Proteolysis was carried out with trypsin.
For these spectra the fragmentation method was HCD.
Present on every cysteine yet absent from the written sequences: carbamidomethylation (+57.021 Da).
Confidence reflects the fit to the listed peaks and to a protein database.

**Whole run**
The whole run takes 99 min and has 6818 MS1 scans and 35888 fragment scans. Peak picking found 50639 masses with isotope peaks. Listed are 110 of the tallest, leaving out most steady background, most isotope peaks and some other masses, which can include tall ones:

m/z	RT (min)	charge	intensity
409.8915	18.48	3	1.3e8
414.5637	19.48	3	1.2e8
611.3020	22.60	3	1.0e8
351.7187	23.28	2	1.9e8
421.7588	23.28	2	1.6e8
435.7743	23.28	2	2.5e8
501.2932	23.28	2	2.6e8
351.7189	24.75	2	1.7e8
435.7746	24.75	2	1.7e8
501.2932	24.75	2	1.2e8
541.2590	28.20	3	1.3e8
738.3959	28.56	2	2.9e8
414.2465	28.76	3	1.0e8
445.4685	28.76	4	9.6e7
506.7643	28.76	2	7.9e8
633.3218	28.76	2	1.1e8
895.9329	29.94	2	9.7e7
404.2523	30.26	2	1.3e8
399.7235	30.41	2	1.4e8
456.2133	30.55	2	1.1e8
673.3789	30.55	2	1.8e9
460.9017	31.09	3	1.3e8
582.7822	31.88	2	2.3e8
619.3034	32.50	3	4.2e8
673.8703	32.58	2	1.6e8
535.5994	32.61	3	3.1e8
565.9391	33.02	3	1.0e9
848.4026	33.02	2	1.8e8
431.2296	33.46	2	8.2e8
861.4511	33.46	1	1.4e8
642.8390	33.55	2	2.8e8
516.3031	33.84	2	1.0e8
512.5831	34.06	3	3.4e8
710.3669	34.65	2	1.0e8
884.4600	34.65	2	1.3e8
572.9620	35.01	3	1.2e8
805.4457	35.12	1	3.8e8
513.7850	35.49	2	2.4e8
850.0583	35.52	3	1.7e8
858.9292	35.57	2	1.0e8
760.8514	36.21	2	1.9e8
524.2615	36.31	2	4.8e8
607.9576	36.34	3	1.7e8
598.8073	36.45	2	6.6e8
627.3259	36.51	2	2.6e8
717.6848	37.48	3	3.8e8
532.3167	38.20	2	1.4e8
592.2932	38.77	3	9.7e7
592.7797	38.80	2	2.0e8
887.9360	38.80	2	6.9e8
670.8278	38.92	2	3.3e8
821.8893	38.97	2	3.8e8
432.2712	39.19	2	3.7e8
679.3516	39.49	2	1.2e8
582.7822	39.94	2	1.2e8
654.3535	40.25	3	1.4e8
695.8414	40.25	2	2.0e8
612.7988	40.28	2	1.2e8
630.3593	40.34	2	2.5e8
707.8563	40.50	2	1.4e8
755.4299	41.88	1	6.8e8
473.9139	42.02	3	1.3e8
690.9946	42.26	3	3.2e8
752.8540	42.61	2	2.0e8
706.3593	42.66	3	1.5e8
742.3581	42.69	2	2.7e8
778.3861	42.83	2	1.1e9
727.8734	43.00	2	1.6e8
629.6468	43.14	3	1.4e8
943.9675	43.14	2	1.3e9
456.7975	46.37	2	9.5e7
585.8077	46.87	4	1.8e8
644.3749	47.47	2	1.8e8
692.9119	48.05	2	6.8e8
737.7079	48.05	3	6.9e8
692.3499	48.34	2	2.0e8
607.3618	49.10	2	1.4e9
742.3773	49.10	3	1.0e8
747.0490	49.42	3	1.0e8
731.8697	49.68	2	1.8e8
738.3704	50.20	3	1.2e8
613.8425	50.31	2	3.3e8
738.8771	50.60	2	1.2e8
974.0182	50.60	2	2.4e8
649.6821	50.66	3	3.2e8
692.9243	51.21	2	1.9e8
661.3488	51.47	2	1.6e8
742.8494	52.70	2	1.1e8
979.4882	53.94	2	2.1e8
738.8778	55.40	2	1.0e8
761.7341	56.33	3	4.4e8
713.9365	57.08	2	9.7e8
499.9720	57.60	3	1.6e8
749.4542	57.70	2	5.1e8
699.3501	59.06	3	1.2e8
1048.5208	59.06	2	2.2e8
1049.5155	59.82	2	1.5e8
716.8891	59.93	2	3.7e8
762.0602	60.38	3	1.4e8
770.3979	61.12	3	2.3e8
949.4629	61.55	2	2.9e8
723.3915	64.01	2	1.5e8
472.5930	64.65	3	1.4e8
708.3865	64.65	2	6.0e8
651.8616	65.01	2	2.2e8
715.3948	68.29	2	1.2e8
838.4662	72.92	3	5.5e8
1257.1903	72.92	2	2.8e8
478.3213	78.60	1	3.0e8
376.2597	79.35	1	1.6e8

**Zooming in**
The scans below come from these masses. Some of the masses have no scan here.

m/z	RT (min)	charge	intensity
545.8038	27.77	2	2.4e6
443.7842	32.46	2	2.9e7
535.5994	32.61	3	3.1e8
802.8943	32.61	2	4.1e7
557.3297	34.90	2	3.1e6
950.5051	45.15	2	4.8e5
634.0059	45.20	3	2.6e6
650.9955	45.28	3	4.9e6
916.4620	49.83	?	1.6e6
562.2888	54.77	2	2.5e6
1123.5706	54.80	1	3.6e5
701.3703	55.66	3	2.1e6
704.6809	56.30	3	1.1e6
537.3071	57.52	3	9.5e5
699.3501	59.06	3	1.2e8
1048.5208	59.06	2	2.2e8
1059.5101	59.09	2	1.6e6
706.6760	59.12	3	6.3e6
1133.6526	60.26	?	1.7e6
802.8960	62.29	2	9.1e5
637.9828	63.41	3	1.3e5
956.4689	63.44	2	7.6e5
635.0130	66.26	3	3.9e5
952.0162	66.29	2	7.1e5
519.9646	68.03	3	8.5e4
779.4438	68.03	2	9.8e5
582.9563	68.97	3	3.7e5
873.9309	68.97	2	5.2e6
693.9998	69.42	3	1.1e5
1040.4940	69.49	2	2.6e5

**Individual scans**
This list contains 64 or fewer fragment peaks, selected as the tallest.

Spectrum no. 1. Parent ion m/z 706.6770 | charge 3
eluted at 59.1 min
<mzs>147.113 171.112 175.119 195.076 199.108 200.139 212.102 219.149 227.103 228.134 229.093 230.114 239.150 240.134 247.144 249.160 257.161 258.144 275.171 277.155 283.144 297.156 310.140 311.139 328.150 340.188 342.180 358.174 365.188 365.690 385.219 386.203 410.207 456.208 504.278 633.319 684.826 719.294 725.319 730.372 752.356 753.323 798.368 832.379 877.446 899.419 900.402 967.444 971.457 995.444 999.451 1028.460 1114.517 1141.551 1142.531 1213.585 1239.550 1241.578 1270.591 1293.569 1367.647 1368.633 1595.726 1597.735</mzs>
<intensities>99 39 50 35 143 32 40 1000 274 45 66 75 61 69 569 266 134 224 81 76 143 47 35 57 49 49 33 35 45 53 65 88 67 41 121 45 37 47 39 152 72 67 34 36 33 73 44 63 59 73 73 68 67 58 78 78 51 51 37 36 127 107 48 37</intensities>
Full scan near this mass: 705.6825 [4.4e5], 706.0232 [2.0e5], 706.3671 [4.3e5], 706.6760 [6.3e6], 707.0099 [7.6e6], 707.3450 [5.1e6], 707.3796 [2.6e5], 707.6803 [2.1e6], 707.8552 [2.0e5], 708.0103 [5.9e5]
Marked peaks: {"y1": 147.113, "y2": 275.171, "y4": 504.278, "y5": 633.319, "y6": 730.372, "y6^2+": 365.690, "y7": 877.446, "y8": 1028.460, "y9": 1141.551, "y10": 1270.591, "y11": 1367.647, "y14": 1595.726, "y14^2+": 798.368, "b2": 247.144, "b3": 410.207, "b11": 1241.578, "y2-H2O": 257.161, "y2-NH3": 258.144, "y3-H2O": 385.219, "y3-NH3": 386.203, "a2": 219.149, "a11": 1213.585, "internal LG": 171.112, "internal PE-CO": 199.108, "internal NP": 212.102, "internal PE": 227.103, "internal LGG": 228.134, "internal GGN": 229.093, "internal TQ": 230.114, "internal YL-CO": 249.160, "internal YL": 277.155, "internal FY-CO": 283.144, "internal PET-H2O": 310.140, "internal FY": 311.139, "internal PET": 328.150, "internal PEI": 340.188, "internal LGGN": 342.180, "internal TQQ": 358.174, "internal PETQ": 456.208}
Candidate: VFYLGGNPEIEFPETQQK and a sodium ion in place of a proton (+21.982 Da), position not fixed by the fragments, probability 90%

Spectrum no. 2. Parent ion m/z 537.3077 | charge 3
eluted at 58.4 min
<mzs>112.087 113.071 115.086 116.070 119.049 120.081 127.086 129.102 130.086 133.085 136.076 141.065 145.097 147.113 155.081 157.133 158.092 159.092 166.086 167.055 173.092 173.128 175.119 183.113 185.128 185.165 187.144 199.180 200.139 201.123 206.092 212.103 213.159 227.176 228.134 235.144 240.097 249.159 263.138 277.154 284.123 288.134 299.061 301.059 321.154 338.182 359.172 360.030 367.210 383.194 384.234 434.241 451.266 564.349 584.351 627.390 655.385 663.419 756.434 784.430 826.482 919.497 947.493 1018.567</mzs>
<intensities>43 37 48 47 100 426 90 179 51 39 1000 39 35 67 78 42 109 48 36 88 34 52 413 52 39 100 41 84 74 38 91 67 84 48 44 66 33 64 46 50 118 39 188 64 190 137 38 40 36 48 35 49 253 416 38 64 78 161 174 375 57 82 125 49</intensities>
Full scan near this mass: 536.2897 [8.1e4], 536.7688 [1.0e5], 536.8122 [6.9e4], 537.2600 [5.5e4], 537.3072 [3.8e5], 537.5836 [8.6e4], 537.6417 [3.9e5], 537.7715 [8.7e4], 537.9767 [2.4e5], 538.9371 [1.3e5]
Marked peaks: {"y1": 175.119, "y2": 338.182, "y3": 451.266, "y4": 564.349, "y5": 663.419, "y6": 826.482, "b2": 228.134, "b3": 384.234, "b5": 584.351, "b6": 655.385, "b7": 784.430, "b8": 947.493, "y1-NH3": 158.092, "y2-NH3": 321.154, "y3-NH3": 434.241, "b3-NH3": 367.210, "a2": 200.139, "a6": 627.390, "a7": 756.434, "a8": 919.497, "internal LS-CO": 173.128, "internal LS-H2O": 183.113, "internal VL-CO": 185.165, "internal LL-CO": 199.180, "internal LS": 201.123, "internal VL": 213.159, "internal LL": 227.176, "internal YV-CO": 235.144, "internal LY-CO": 249.159, "internal YV": 263.138, "internal LY": 277.154, "imm. R-NH3": 112.087, "imm. Y": 136.076}
Candidate: NLRLSAEYVLLYR, probability 99%

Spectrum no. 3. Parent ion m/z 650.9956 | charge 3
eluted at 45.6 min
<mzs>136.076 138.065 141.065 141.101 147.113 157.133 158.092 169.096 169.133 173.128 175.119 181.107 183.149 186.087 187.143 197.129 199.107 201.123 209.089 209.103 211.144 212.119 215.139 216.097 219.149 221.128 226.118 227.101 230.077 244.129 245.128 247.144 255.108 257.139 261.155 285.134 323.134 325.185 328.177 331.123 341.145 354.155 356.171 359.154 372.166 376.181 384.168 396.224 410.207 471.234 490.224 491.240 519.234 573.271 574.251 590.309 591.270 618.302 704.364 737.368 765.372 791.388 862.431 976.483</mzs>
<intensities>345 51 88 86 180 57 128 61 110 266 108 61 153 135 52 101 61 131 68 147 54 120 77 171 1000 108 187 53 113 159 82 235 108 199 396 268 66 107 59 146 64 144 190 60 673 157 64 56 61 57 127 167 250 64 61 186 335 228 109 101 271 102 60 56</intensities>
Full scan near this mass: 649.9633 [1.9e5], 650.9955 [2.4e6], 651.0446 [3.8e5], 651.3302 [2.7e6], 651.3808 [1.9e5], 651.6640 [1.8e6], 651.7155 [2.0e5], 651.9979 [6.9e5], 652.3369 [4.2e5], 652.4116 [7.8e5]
Marked peaks: {"y1": 147.113, "y2": 261.155, "y3": 376.181, "y4": 490.224, "y5": 591.270, "y6": 704.364, "y7": 791.388, "b2": 247.144, "b3": 410.207, "b5": 618.302, "b6": 765.372, "b7": 862.431, "y2-NH3": 244.129, "y3-NH3": 359.154, "y5-NH3": 574.251, "a2": 219.149, "a5": 590.309, "internal NA-CO": 158.092, "internal SI-CO": 173.128, "internal AH-CO": 181.107, "internal PI-CO": 183.149, "internal NA": 186.087, "internal IT-CO": 187.143, "internal IT-H2O": 197.129, "internal SI": 201.123, "internal AH": 209.103, "internal PI": 211.144, "internal IT": 215.139, "internal TN": 216.097, "internal ND": 230.077, "internal FP": 245.128, "internal HF-CO": 257.139, "internal HF": 285.134, "internal PIN": 325.185, "internal TND": 331.123, "internal AHF": 356.171, "internal YAH": 372.166, "internal PINA": 396.224, "internal VYAH": 471.234, "internal YAHF": 519.234, "imm. Y": 136.076}
Candidate: FVYAHFPINASITNDNK, probability 99%

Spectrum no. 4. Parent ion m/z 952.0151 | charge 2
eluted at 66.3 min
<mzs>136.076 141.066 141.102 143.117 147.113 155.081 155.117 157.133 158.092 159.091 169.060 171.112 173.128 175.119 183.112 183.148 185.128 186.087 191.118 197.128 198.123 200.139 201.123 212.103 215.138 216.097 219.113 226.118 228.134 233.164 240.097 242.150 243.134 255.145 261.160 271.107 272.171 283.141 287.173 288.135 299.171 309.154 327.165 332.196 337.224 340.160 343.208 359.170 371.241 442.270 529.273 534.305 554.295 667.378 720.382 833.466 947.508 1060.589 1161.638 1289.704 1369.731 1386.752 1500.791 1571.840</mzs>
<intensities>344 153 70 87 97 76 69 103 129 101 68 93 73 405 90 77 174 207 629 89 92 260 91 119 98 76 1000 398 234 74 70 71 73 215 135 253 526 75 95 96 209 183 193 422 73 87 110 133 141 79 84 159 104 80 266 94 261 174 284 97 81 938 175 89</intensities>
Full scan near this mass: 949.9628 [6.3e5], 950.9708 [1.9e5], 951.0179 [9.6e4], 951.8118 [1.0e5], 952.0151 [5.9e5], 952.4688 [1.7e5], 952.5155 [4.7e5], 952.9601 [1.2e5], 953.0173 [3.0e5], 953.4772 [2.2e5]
Marked peaks: {"y1": 175.119, "y2": 272.171, "y3": 371.241, "y4": 534.305, "y5": 720.382, "y6": 833.466, "y7": 947.508, "y8": 1060.589, "y9": 1161.638, "y10": 1289.704, "y11": 1386.752, "y12": 1500.791, "y13": 1571.840, "b2": 219.113, "b3": 332.196, "b12": 1369.731, "y1-NH3": 158.092, "y2-NH3": 255.145, "a2": 191.118, "internal LA-CO": 157.133, "internal LA": 185.128, "internal AN": 186.087, "internal VP": 197.128, "internal PQ-CO": 198.123, "internal IN-CO": 200.139, "internal NP": 212.103, "internal TI": 215.138, "internal PQ": 226.118, "internal IN": 228.134, "internal FL-CO": 233.164, "internal FL": 261.160, "internal ANP": 283.141, "internal LAN": 299.171, "internal PQT-H2O": 309.154, "internal PQT": 327.165, "internal NPQ": 340.160, "internal PQTIN": 554.295, "internal PQTINI": 667.378, "imm. Y": 136.076, "imm. W": 159.091}
Candidate: AFLANPQTINIWYVPR, probability 99%

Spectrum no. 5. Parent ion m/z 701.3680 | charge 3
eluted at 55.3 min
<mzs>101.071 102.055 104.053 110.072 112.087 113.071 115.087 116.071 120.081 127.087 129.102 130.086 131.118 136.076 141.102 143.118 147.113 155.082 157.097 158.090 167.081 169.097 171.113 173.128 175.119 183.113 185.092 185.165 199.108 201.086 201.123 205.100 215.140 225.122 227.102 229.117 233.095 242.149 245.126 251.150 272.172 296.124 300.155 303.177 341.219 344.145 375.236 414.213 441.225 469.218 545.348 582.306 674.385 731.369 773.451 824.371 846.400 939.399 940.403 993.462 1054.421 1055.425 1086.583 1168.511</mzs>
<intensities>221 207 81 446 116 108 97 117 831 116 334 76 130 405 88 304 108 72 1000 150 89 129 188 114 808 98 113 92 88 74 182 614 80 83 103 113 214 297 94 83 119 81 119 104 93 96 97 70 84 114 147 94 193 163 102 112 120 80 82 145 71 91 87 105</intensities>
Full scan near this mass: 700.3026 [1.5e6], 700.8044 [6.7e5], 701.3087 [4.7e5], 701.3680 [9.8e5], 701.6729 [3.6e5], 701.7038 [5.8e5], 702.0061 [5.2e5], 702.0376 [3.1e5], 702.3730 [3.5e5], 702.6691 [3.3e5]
Marked peaks: {"y1": 175.119, "y3": 375.236, "y5": 545.348, "y6": 674.385, "y7": 773.451, "y10": 1086.583, "b2": 171.113, "y1-NH3": 158.090, "y2-NH3": 245.126, "a2": 143.118, "internal VEA": 300.155, "internal YHL": 414.213, "internal PAYH": 469.218, "internal PAYHL": 582.306, "imm. E": 102.055, "imm. H": 110.072, "imm. R-NH3": 112.087, "imm. Y": 136.076}
Candidate: VAPAYHLYTPSEVEAVISR, probability 90%

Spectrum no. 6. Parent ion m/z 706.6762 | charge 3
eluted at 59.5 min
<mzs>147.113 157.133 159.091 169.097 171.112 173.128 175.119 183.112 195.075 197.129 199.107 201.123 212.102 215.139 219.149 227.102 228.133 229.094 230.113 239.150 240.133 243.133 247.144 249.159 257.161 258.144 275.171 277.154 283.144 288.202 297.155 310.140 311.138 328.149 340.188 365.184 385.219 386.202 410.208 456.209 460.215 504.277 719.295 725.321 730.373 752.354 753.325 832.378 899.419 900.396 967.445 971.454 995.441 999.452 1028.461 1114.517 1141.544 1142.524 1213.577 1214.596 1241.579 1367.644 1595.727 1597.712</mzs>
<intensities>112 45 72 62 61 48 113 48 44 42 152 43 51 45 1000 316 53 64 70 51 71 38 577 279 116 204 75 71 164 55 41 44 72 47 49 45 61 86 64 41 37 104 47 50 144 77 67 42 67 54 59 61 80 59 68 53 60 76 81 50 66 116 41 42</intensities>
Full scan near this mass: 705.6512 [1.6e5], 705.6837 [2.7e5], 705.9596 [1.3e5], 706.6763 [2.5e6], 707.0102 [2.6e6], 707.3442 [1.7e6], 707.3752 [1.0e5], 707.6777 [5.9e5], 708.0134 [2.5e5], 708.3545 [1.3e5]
Same precursor as scan 1 and at about the same time. A modification may sit on another residue here, which would move the fragments between the two sites. Shared peaks include scan 1's b3, y1, y2, y4, y8, y9, y11 and y14.
Marked peaks: {"y1": 147.113, "y2": 275.171, "y4": 504.277, "y6": 752.354, "y7": 899.419, "y8": 1028.461, "y9": 1141.544, "y11": 1367.644, "y14": 1595.727, "b2": 247.144, "b3": 410.208, "y2-H2O": 257.161, "y2-NH3": 258.144, "y3-H2O": 385.219, "y3-NH3": 386.202, "b14-NH3": 1597.712, "a2": 219.149, "internal LG": 171.112, "internal PE-CO": 199.107, "internal NP": 212.102, "internal EI-CO": 215.139, "internal PE": 227.102, "internal LGG": 228.133, "internal GGN": 229.094, "internal TQ": 230.113, "internal EI": 243.133, "internal YL-CO": 249.159, "internal YL": 277.154, "internal FY-CO": 283.144, "internal FY": 311.138, "internal PEI": 340.188}
Candidate: VFYLGGNPEIEFPETQQK and a sodium ion in place of a proton (+21.982 Da), position not fixed by the fragments, probability 90%

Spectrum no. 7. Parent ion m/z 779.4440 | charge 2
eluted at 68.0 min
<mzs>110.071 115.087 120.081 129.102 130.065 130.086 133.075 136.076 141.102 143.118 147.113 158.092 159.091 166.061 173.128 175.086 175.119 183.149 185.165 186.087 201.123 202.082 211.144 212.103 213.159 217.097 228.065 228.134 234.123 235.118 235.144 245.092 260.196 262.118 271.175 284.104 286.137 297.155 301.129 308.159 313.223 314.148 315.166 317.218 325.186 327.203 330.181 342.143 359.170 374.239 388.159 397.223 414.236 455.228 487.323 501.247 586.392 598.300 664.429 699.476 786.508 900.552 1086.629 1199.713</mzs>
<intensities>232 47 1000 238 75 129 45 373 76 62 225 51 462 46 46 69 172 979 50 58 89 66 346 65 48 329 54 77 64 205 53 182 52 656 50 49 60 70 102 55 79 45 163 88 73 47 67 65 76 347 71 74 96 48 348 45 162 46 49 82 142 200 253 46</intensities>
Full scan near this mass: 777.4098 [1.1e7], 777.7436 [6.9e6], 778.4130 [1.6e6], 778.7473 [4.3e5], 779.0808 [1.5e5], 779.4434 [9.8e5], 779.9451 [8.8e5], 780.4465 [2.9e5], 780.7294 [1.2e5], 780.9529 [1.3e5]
Marked peaks: {"y1": 147.113, "y2": 260.196, "y3": 317.218, "y4": 374.239, "y5": 487.323, "y6": 586.392, "y7": 699.476, "y8": 786.508, "y9": 900.552, "y10": 1086.629, "y11": 1199.713, "b2": 262.118, "b3": 359.170, "y1-H2O": 129.102, "y1-NH3": 130.086, "b2-NH3": 245.092, "b3-NH3": 342.143, "b4-NH3": 455.228, "a2": 234.123, "internal SL-CO": 173.128, "internal PL-CO": 183.149, "internal LV-CO": 185.165, "internal SL": 201.123, "internal NS": 202.082, "internal PL": 211.144, "internal NP": 212.103, "internal LV": 213.159, "internal LGG": 228.134, "internal NSL-H2O": 297.155, "internal WN": 301.129, "internal NSL": 315.166, "internal NPL": 325.186, "internal VLGG": 327.203, "internal WNS": 388.159, "internal PLW": 397.223, "internal NSLV": 414.236, "internal LWNS": 501.247, "internal PLWNS": 598.300, "imm. F": 120.081, "imm. W": 159.091}
Candidate: FNPLWNSLVLGGIK, probability 99%

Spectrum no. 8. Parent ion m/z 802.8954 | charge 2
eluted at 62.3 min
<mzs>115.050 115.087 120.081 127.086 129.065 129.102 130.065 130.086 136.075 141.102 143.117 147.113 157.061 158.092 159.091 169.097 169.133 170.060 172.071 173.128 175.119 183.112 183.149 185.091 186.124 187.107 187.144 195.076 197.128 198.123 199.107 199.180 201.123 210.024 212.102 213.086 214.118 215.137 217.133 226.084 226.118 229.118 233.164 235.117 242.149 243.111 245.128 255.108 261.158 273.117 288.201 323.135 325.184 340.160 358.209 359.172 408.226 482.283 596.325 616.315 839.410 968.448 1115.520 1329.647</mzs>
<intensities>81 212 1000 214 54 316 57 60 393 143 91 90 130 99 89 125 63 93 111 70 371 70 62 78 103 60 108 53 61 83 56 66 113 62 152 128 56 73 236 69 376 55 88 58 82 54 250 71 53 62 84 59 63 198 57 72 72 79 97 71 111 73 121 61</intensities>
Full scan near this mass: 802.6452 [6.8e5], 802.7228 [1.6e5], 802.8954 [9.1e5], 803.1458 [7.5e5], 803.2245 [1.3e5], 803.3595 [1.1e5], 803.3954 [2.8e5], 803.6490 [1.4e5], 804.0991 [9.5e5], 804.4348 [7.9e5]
Marked peaks: {"y1": 175.119, "y2": 288.201, "y4": 482.283, "y5": 596.325, "y7": 839.410, "y8": 968.448, "y9": 1115.520, "y11": 1329.647, "y1-NH3": 158.092, "b3-H2O": 359.172, "imm. F": 120.081}
Candidate: FQTLFENENGHIR, probability 99%

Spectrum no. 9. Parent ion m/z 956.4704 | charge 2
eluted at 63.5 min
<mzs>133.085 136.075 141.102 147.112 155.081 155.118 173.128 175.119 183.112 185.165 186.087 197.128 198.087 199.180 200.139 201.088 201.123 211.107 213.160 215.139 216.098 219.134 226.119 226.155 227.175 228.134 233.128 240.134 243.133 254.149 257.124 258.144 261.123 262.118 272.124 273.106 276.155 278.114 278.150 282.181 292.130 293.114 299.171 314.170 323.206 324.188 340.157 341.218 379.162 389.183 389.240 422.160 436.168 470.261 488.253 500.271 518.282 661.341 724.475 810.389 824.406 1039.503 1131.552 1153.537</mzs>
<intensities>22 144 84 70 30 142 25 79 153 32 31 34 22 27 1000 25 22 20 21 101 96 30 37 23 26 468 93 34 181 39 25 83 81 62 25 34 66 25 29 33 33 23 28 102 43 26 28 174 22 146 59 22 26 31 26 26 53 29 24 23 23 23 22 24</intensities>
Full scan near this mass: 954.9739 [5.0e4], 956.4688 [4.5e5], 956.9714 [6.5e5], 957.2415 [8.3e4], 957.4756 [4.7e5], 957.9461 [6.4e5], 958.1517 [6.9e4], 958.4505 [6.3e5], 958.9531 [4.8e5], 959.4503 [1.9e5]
Marked peaks: {"y1": 147.112, "y2": 276.155, "y3": 389.240, "y4": 518.282, "y5": 661.341, "y6": 824.406, "y8": 1039.503, "y9": 1153.537, "b2": 228.134, "b3": 341.218, "b4": 470.261, "y2-H2O": 258.144, "y4-H2O": 500.271, "b2-NH3": 211.107, "b3-H2O": 323.206, "b3-NH3": 324.188, "a2": 200.139, "internal NT-H2O": 198.087, "internal IL-CO": 199.180, "internal EA": 201.088, "internal LE-CO": 215.139, "internal NT": 216.098, "internal IL": 227.175, "internal LE": 243.133, "internal FN": 262.118, "internal EAA": 272.124, "internal E(me)E": 273.106, "internal NY": 278.114, "internal LEA": 314.170, "internal TNY": 379.162, "internal YE(me)E": 436.168, "imm. Y": 136.075}
Candidate: NILEAAFNTNYE(me)EIEK, probability 90%

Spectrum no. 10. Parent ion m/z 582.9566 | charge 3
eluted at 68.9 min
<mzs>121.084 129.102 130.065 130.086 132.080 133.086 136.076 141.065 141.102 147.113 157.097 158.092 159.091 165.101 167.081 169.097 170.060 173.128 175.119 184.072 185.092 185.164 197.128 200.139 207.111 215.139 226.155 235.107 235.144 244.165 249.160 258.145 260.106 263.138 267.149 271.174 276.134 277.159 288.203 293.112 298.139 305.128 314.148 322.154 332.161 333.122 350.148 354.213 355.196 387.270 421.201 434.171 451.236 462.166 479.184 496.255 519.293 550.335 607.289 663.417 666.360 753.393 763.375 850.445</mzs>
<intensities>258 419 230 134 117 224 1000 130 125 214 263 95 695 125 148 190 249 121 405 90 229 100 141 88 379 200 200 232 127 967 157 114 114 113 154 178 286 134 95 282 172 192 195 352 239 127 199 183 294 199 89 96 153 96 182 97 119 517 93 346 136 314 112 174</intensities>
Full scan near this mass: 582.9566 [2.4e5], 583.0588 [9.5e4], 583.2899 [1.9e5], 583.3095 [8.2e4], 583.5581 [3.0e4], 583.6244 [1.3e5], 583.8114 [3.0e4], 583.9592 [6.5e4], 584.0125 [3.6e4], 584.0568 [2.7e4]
Marked peaks: {"y1": 147.113, "y2": 244.165, "y4": 519.293, "y5": 666.360, "y6": 753.393, "y7": 850.445, "b2": 350.148, "y1-H2O": 129.102, "y1-NH3": 130.086, "y2-H2O": 226.155, "y3-H2O": 354.213, "y3-NH3": 355.196, "a2": 322.154, "internal SFP-H2O": 314.148, "internal SFP": 332.161, "internal PSFFQ": 607.289, "imm. Y": 136.076, "imm. W": 159.091}
Candidate: WYEIASFPSFFQPK, probability 99%

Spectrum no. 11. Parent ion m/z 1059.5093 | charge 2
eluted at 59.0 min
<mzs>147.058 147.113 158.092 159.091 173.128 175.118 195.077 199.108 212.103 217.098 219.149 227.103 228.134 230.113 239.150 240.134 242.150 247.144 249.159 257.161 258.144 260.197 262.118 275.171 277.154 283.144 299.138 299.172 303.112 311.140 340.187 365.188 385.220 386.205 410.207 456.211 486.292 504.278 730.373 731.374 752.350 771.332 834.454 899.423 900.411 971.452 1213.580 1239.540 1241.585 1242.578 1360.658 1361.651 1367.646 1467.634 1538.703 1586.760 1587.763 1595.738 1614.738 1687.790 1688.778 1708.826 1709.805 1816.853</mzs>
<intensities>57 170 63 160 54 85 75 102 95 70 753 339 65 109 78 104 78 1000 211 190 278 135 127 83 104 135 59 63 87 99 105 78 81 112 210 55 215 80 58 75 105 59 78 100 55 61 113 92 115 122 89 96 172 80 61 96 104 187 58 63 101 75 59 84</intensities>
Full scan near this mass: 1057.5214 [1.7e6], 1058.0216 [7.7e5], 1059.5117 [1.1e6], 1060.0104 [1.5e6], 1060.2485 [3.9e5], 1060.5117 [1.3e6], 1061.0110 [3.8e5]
The same neutral mass as scan 6, in a different charge state. A modification may sit on another residue here, which would move the fragments between the two sites. Recurring here: that scan's b2, b3, y1, y2, y4, y11 and y14.
Marked peaks: {"y1": 147.113, "y2": 275.171, "y4": 504.278, "y6": 730.373, "y11": 1367.646, "y13": 1538.703, "y14": 1595.738, "y15": 1708.826, "b2": 247.144, "b3": 410.207, "b11": 1241.585, "b14": 1614.738, "y2-H2O": 257.161, "y2-NH3": 258.144, "y3-H2O": 385.220, "y3-NH3": 386.205, "a2": 219.149, "a11": 1213.580, "a14": 1586.760, "internal PE-CO": 199.108, "internal NP": 212.103, "internal PE": 227.103, "internal LGG": 228.134, "internal TQ": 230.113, "internal YL-CO": 249.159, "internal YL": 277.154, "internal FY-CO": 283.144, "internal FY": 311.140, "internal PEI": 340.187, "internal PETQ": 456.211, "b11 iso1": 1242.578, "a14 iso1": 1587.763}
Candidate: VFYLGGNPEIEFPETQQK with a sodium ion in place of a proton (+21.982 Da); the site is not settled, probability 90%

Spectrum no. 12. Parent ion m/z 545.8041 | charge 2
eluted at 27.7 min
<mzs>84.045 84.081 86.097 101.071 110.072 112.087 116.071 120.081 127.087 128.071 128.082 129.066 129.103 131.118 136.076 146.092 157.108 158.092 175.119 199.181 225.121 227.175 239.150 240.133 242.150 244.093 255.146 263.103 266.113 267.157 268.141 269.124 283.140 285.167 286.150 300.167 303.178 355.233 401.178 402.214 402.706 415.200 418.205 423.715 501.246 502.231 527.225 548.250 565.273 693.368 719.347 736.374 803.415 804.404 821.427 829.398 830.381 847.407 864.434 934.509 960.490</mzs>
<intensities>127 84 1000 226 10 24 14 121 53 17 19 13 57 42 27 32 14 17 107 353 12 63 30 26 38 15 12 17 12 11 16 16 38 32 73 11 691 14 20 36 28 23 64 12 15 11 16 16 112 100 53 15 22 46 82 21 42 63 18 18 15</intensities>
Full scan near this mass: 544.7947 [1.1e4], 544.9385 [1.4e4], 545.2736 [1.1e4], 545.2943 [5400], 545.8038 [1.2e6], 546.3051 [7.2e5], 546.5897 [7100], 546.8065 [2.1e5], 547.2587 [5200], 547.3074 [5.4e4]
Marked peaks: {"y1": 175.119, "y2": 303.178, "y3": 418.205, "y4": 565.273, "y4^2+": 283.140, "y5": 736.374, "y6": 864.434, "b2": 227.175, "b3": 355.233, "y1-H2O": 157.108, "y1-NH3": 158.092, "y2-H2O": 285.167, "y2-NH3": 286.150, "y3-NH3": 401.178, "y4-NH3": 548.250, "y5-NH3": 719.347, "y6-NH3": 847.407, "y6-H2O^2+": 423.715, "y7-NH3": 960.490, "a2": 199.181, "internal LQ": 242.150, "internal DQ": 244.093, "internal FD": 263.103, "internal QK(carb)": 300.167, "imm. Q-NH3": 84.045, "imm. L/I": 86.097, "imm. Q": 101.071, "imm. R-NH3": 112.087, "imm. F": 120.081}
Candidate: LLQK(carb)FDQR, probability 65%; else (carb)-LLQKFDQR, probability 25%
Localization is not certain.

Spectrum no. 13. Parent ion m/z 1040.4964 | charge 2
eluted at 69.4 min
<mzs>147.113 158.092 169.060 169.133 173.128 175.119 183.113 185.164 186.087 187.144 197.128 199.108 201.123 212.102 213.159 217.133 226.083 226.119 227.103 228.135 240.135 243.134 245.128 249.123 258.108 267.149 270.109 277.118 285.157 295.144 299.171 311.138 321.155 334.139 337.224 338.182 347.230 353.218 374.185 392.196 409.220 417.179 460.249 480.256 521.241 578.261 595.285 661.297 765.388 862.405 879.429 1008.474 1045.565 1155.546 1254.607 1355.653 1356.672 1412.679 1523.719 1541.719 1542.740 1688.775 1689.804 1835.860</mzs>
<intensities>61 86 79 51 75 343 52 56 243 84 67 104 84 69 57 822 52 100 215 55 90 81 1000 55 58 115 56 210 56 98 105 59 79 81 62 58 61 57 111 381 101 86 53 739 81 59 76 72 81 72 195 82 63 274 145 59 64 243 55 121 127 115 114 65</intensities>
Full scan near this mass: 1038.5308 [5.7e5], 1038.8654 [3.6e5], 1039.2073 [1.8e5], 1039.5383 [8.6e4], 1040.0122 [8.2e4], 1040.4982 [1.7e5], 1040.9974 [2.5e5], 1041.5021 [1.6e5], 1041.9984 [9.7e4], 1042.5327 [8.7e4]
Marked peaks: {"y1": 175.119, "y2": 338.182, "y3": 409.220, "y4": 480.256, "y5": 595.285, "y7": 765.388, "y8": 879.429, "y9": 1008.474, "y10": 1155.546, "y11": 1254.607, "y12": 1355.653, "y13": 1412.679, "y14": 1541.719, "y15": 1688.775, "y16": 1835.860, "b2": 245.128, "b3": 392.196, "y1-NH3": 158.092, "y2-NH3": 321.155, "y5-NH3": 578.261, "y8-NH3": 862.405, "y14-H2O": 1523.719, "b3-H2O": 374.185, "a2": 217.133, "internal TV-CO": 173.128, "internal TV-H2O": 183.113, "internal TV": 201.123, "internal FE-CO": 249.123, "internal DAA": 258.108, "internal FF-CO": 267.149, "internal FE": 277.118, "internal NGI": 285.157, "internal FF": 295.144, "internal FEG": 334.139, "internal PFFE": 521.241}
Candidate: FPFFEGTVFENGIDAAYR, probability 99%

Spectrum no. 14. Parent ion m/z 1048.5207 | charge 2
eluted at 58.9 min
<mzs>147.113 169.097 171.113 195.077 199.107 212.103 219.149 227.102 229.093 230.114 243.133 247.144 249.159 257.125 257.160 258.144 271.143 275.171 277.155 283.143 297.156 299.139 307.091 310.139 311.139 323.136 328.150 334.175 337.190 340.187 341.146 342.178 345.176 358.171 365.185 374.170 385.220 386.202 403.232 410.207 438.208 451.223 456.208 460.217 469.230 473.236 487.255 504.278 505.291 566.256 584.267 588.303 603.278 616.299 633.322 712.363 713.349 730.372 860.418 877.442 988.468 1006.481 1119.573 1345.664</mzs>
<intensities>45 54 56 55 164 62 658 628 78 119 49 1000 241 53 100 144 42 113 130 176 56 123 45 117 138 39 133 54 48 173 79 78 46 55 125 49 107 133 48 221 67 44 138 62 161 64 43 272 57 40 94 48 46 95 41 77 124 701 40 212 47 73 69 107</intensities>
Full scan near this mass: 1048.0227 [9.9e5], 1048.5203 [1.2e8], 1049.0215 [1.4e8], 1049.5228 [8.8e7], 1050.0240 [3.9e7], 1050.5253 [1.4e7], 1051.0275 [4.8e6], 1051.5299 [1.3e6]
Against scan 11, this peptide measures about 21.98 Da lighter. Shared peaks include that scan's b2, b3, y1, y2, y4 and y6. Shifted by that mass: scan 11's y11 to 1345.664.
Marked peaks: {"y1": 147.113, "y2": 275.171, "y3": 403.232, "y4": 504.278, "y5": 633.322, "y6": 730.372, "y7": 877.442, "y8": 1006.481, "y9": 1119.573, "y11": 1345.664, "b2": 247.144, "b3": 410.207, "y2-H2O": 257.160, "y2-NH3": 258.144, "y3-H2O": 385.220, "y3-NH3": 386.202, "y4-NH3": 487.255, "y5-NH3": 616.299, "y6-H2O": 712.363, "y6-NH3": 713.349, "y7-NH3": 860.418, "y8-H2O": 988.468, "a2": 219.149, "internal LG": 171.113, "internal PE-CO": 199.107, "internal NP": 212.103, "internal PE": 227.102, "internal GGN": 229.093, "internal TQ": 230.114, "internal EI": 243.133, "internal YL-CO": 249.159, "internal QQ": 257.125, "internal YL": 277.155, "internal FY-CO": 283.143, "internal PET-H2O": 310.139, "internal FY": 311.139, "internal NPE-H2O": 323.136, "internal PET": 328.150, "internal YLG": 334.175, "internal PEI": 340.187, "internal NPE": 341.146, "internal LGGN": 342.178, "internal TQQ": 358.171, "internal EFP": 374.170, "internal PETQ": 456.208, "internal PEIE": 469.230, "internal PETQQ": 584.267}
Candidate: VFYLGGNPEIEFPETQQK, probability 99%

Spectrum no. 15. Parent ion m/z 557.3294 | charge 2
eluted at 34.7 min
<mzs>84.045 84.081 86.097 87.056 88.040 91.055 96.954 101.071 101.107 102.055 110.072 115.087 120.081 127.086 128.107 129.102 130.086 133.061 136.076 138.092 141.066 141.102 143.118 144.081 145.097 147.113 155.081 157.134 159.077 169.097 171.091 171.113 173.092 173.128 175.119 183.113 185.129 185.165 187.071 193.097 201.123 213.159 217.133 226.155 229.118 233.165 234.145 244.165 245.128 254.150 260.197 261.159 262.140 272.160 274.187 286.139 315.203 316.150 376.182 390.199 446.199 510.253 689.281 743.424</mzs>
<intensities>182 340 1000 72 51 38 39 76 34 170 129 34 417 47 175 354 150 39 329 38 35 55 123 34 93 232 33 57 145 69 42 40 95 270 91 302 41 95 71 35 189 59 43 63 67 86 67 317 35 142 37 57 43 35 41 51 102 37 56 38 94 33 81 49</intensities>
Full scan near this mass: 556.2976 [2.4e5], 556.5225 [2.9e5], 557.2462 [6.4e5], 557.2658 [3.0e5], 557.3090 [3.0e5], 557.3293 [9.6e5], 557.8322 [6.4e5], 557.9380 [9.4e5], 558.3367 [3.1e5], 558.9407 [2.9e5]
Marked peaks: {"y1": 147.113, "y2": 244.165, "y3": 315.203, "y7": 743.424, "b2": 201.123, "b3": 272.160, "y1-H2O": 129.102, "y1-NH3": 130.086, "y2-H2O": 226.155, "b2-H2O": 183.113, "b3-H2O": 254.150, "a2": 173.128, "internal AVD": 286.139, "internal DLS": 316.150, "imm. K-NH3": 84.081, "imm. L/I": 86.097, "imm. D": 88.040, "imm. K": 101.107}
Candidate: VTAVDLSLAPK, probability 99%

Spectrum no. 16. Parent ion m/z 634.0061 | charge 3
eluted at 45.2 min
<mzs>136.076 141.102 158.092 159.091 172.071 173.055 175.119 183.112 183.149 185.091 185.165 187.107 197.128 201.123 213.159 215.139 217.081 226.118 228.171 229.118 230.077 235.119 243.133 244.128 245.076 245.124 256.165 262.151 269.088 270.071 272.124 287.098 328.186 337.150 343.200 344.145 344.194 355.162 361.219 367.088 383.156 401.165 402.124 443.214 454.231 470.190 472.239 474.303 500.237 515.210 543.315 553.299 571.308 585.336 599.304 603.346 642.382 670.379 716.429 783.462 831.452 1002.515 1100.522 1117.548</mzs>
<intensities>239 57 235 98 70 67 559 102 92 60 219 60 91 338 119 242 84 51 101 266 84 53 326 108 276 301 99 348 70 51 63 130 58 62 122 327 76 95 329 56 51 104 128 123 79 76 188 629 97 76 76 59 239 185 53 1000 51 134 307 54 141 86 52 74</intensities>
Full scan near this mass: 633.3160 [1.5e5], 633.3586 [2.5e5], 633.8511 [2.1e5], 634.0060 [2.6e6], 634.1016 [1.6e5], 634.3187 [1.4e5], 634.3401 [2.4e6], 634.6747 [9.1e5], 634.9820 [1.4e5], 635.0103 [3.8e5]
Marked peaks: {"y1": 175.119, "y2": 262.151, "y3": 361.219, "y4": 474.303, "y5": 603.346, "y6": 716.429, "y7": 831.452, "y9": 1002.515, "y10": 1117.548, "b2": 228.171, "b3": 343.200, "b4": 472.239, "b5": 571.308, "b6": 670.379, "b7": 783.462, "y1-NH3": 158.092, "y2-NH3": 245.124, "y3-NH3": 344.194, "y5-H2O": 585.336, "y10-NH3": 1100.522, "b4-H2O": 454.231, "b5-H2O": 553.299, "a5": 543.315, "a6": 642.382, "internal GN": 172.071, "internal DG": 173.055, "internal VL-CO": 185.165, "internal VS": 187.107, "internal EV-CO": 201.123, "internal VL": 213.159, "internal IE-CO": 215.139, "internal DE-CO": 217.081, "internal EV": 229.118, "internal ND": 230.077, "internal IE": 243.133, "internal KD": 244.128, "internal DE": 245.076, "internal DGN": 287.098, "internal EVV": 328.186, "internal DEV": 344.145, "internal DGND": 402.124, "internal DEVV": 443.214}
Candidate: VKDEVVLDGNDIELVSR, probability 99%

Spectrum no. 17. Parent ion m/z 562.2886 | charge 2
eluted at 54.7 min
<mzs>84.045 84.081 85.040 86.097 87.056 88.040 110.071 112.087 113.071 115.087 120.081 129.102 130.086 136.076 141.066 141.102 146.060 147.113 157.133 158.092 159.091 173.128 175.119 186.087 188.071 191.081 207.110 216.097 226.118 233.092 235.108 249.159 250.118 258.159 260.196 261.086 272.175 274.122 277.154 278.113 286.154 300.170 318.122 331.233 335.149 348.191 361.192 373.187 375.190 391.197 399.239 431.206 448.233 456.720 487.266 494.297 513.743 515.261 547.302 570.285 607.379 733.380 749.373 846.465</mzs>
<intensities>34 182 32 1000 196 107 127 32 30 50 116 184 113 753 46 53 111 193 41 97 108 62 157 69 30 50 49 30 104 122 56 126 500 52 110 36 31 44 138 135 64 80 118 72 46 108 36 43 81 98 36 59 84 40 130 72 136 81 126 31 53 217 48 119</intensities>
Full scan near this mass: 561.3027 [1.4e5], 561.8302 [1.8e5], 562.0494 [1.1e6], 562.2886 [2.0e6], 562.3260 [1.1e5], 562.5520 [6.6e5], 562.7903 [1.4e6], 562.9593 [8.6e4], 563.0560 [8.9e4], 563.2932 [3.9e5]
Marked peaks: {"y1": 175.119, "y2": 335.149, "y3": 448.233, "y4": 547.302, "y5": 733.380, "y6": 846.465, "b2": 278.113, "b3": 391.197, "y1-NH3": 158.092, "y2-NH3": 318.122, "y3-NH3": 431.206, "b2-NH3": 261.086, "b3-H2O": 373.187, "a1": 87.056, "a2": 250.118, "internal YL-CO": 249.159, "internal WV-CO": 258.159, "internal LW-CO": 272.175, "internal LC": 274.122, "internal YL": 277.154, "internal WV": 286.154, "internal LW": 300.170, "internal LWV": 399.239, "imm. L/I": 86.097, "imm. R-NH3": 112.087, "imm. Y": 136.076, "imm. W": 159.091}
Candidate: NYLWVLCR, probability 99%

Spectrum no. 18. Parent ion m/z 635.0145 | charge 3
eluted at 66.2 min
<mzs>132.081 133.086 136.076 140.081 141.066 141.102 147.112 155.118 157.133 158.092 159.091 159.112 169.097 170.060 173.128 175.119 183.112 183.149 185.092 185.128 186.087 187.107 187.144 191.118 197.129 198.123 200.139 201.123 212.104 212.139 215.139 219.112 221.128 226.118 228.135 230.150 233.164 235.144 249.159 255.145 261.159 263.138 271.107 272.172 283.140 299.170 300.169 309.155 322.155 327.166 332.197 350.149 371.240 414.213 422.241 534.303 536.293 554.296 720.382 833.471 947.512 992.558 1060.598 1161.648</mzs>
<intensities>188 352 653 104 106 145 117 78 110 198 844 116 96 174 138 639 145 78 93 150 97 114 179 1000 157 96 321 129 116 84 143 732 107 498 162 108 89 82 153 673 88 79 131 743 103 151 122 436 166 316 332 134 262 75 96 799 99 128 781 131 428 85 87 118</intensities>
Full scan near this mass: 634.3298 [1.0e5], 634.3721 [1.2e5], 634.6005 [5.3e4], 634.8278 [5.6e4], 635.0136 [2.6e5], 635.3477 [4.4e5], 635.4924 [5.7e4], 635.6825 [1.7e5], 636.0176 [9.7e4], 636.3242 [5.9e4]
The same neutral mass as scan 4, in a different charge state and at about the same time. The peaks in common include scan 4's y2, y3, y4, y5, y6, y7, y8 and y9.
Marked peaks: {"y1": 175.119, "y2": 272.172, "y3": 371.240, "y4": 534.303, "y5": 720.382, "y6": 833.471, "y7": 947.512, "y8": 1060.598, "y9": 1161.648, "b2": 219.112, "b3": 332.197, "y1-NH3": 158.092, "y2-NH3": 255.145, "a2": 191.118, "internal LA-CO": 157.133, "internal LA": 185.128, "internal AN": 186.087, "internal TI-CO": 187.144, "internal VP": 197.129, "internal PQ-CO": 198.123, "internal IN-CO": 200.139, "internal NP": 212.104, "internal TI": 215.139, "internal PQ": 226.118, "internal IN": 228.135, "internal FL-CO": 233.164, "internal YV-CO": 235.144, "internal FL": 261.159, "internal YV": 263.138, "internal ANP": 283.140, "internal LAN": 299.170, "internal IW": 300.169, "internal PQT-H2O": 309.155, "internal WY-CO": 322.155, "internal PQT": 327.166, "internal WY": 350.149, "internal NIW": 414.213, "internal PQTIN": 554.296, "imm. Y": 136.076, "imm. W": 159.091}
Candidate: AFLANPQTINIWYVPR, probability 99%

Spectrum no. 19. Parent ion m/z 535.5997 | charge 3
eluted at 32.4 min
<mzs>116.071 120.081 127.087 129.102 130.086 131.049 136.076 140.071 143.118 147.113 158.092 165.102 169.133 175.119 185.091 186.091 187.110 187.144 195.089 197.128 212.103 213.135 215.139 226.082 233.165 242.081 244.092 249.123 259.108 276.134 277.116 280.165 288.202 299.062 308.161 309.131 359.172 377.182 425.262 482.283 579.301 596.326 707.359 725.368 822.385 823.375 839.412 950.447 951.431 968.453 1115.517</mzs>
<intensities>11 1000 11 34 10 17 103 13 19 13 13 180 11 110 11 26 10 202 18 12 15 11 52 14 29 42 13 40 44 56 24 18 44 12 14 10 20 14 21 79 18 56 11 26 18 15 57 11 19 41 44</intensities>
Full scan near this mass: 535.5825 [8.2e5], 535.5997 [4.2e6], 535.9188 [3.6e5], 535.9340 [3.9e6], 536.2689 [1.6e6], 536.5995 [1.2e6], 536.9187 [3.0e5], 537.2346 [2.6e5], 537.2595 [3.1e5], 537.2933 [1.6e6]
The same neutral mass as scan 8, in a different charge state, but 30 min earlier. Shared peaks include that scan's y1, y2, y4, y5, y7, y8 and y9.
Marked peaks: {"y1": 175.119, "y2": 288.202, "y3": 425.262, "y3^2+": 213.135, "y4": 482.283, "y5": 596.326, "y6": 725.368, "y7": 839.412, "y8": 968.453, "y9": 1115.517, "b2": 276.134, "b3": 377.182, "y1-NH3": 158.092, "y5-NH3": 579.301, "y6-H2O": 707.359, "y7-NH3": 822.385, "y8-H2O": 950.447, "y8-NH3": 951.431, "b2-NH3": 259.108, "b3-H2O": 359.172, "internal TL-CO": 187.144, "internal GH": 195.089, "internal TL-H2O": 197.128, "internal TL": 215.139, "internal EN-H2O": 226.082, "internal EN": 244.092, "internal FE-CO": 249.123, "internal FE": 277.116, "internal NGH": 309.131, "imm. F": 120.081}
Candidate: FQTLFENENGHIR, probability 99%

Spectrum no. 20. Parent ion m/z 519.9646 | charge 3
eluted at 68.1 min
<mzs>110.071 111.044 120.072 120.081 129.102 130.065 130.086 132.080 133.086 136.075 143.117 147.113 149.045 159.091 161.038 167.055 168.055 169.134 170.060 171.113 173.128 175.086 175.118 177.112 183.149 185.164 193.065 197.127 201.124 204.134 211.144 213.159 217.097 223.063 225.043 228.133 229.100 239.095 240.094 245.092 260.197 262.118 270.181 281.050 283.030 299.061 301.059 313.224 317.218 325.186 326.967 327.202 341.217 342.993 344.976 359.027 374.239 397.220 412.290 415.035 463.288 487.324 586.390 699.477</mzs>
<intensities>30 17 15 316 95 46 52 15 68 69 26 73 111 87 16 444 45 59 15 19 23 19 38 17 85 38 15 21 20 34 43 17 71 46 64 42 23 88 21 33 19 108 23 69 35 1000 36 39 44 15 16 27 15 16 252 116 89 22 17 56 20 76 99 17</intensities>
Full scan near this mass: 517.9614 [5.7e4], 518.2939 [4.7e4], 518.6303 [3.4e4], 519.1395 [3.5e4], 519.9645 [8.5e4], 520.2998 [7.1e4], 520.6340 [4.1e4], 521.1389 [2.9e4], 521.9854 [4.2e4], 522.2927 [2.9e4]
The same neutral mass as scan 7, in a different charge state and at about the same time. Shared peaks include that scan's b2, y1, y2, y3, y4, y5, y6 and y7.
Marked peaks: {"y1": 147.113, "y2": 260.197, "y3": 317.218, "y4": 374.239, "y5": 487.324, "y6": 586.390, "y7": 699.477, "b2": 262.118, "y1-H2O": 129.102, "y1-NH3": 130.086, "b2-NH3": 245.092, "internal LGG": 228.133, "internal VLG": 270.181, "internal NPL": 325.186, "internal VLGG": 327.202, "internal LGGI": 341.217, "internal PLW": 397.220, "imm. F": 120.081, "imm. W": 159.091}
Candidate: FNPLWNSLVLGGIK, probability 99%

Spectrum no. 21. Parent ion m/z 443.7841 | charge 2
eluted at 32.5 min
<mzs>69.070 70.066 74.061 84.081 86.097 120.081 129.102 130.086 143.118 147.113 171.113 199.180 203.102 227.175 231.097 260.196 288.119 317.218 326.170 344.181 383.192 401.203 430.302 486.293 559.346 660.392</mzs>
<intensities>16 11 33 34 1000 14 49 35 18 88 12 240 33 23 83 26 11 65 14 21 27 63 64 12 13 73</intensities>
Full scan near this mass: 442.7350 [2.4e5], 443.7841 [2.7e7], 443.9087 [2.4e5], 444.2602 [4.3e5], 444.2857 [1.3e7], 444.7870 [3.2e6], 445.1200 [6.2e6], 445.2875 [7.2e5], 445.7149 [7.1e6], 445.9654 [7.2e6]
Marked peaks: {"y1": 147.113, "y2": 260.196, "y3": 317.218, "y4": 430.302, "y5": 559.346, "y6": 660.392, "b2": 227.175, "y1-H2O": 129.102, "y1-NH3": 130.086, "a2": 199.180, "internal LG-CO": 143.118, "internal LG": 171.113, "internal TE-CO": 203.102, "internal TE": 231.097, "internal ITE-H2O": 326.170, "internal ITE": 344.181, "internal TELG": 401.203, "imm. T": 74.061, "imm. K-NH3": 84.081, "imm. L/I": 86.097}
Candidate: LITELGIK, probability 90%; else IITELGIK, probability 5%
Mass alone cannot separate the I and L versions.

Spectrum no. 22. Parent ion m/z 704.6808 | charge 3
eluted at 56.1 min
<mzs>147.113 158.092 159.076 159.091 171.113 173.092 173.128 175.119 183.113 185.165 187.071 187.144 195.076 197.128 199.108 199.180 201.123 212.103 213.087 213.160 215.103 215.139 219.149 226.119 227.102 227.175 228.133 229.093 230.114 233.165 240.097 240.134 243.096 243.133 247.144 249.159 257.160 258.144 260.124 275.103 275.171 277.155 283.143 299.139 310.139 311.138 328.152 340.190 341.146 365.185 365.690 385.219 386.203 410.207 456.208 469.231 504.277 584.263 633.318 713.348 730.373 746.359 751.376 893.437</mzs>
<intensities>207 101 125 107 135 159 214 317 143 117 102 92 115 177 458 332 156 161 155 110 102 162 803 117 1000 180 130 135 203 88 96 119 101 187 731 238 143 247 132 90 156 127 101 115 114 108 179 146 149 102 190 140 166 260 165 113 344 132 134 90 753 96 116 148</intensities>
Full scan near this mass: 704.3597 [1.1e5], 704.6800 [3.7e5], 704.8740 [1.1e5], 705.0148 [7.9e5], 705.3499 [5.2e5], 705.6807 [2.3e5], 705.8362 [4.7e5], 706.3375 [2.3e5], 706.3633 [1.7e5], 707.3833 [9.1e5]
Marked peaks: {"y1": 147.113, "y2": 275.171, "y4": 504.277, "y5": 633.318, "y6": 730.373, "y6^2+": 365.690, "b2": 247.144, "b3": 410.207, "b7": 751.376, "y2-H2O": 257.160, "y2-NH3": 258.144, "y3-H2O": 385.219, "y3-NH3": 386.203, "y6-NH3": 713.348, "a2": 219.149, "internal LGG": 228.133, "internal GGN": 229.093, "internal PET-H2O": 310.139, "internal PET": 328.152, "internal PETQ": 456.208, "internal PETQQ": 584.263}
Candidate: VFYLGGNP(ox)EIEFPETQQK, probability 35%

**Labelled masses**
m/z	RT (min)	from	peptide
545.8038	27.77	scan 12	LLQK(carb)FDQR (site uncertain)
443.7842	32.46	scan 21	LITELGIK
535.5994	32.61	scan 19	FQTLFENENGHIR
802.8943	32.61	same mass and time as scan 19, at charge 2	FQTLFENENGHIR
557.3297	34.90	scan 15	VTAVDLSLAPK
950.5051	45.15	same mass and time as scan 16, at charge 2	VKDEVVLDGNDIELVSR
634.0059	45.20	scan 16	VKDEVVLDGNDIELVSR
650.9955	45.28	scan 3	FVYAHFPINASITNDNK
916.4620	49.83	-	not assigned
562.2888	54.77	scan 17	NYLWVLCR
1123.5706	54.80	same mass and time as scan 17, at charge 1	NYLWVLCR
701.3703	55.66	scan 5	VAPAYHLYTPSEVEAVISR
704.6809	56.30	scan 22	VFYLGGNP(ox)EIEFPETQQK (only a guess)
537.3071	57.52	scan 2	NLRLSAEYVLLYR
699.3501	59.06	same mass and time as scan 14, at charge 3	VFYLGGNPEIEFPETQQK
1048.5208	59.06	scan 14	VFYLGGNPEIEFPETQQK
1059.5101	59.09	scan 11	VFYLGGNPEIEFPETQQK with a sodium ion in place of a proton (+21.982 Da); the site is not settled
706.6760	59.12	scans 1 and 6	VFYLGGNPEIEFPETQQK and a sodium ion in place of a proton (+21.982 Da), position not fixed by the fragments
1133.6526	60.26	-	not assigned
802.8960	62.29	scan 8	FQTLFENENGHIR
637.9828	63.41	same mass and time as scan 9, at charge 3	NILEAAFNTNYE(me)EIEK
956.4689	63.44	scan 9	NILEAAFNTNYE(me)EIEK
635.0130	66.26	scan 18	AFLANPQTINIWYVPR
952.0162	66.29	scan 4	AFLANPQTINIWYVPR
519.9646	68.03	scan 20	FNPLWNSLVLGGIK
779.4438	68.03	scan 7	FNPLWNSLVLGGIK
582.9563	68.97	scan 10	WYEIASFPSFFQPK
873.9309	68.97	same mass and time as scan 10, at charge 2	WYEIASFPSFFQPK
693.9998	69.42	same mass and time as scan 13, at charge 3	FPFFEGTVFENGIDAAYR
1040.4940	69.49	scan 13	FPFFEGTVFENGIDAAYR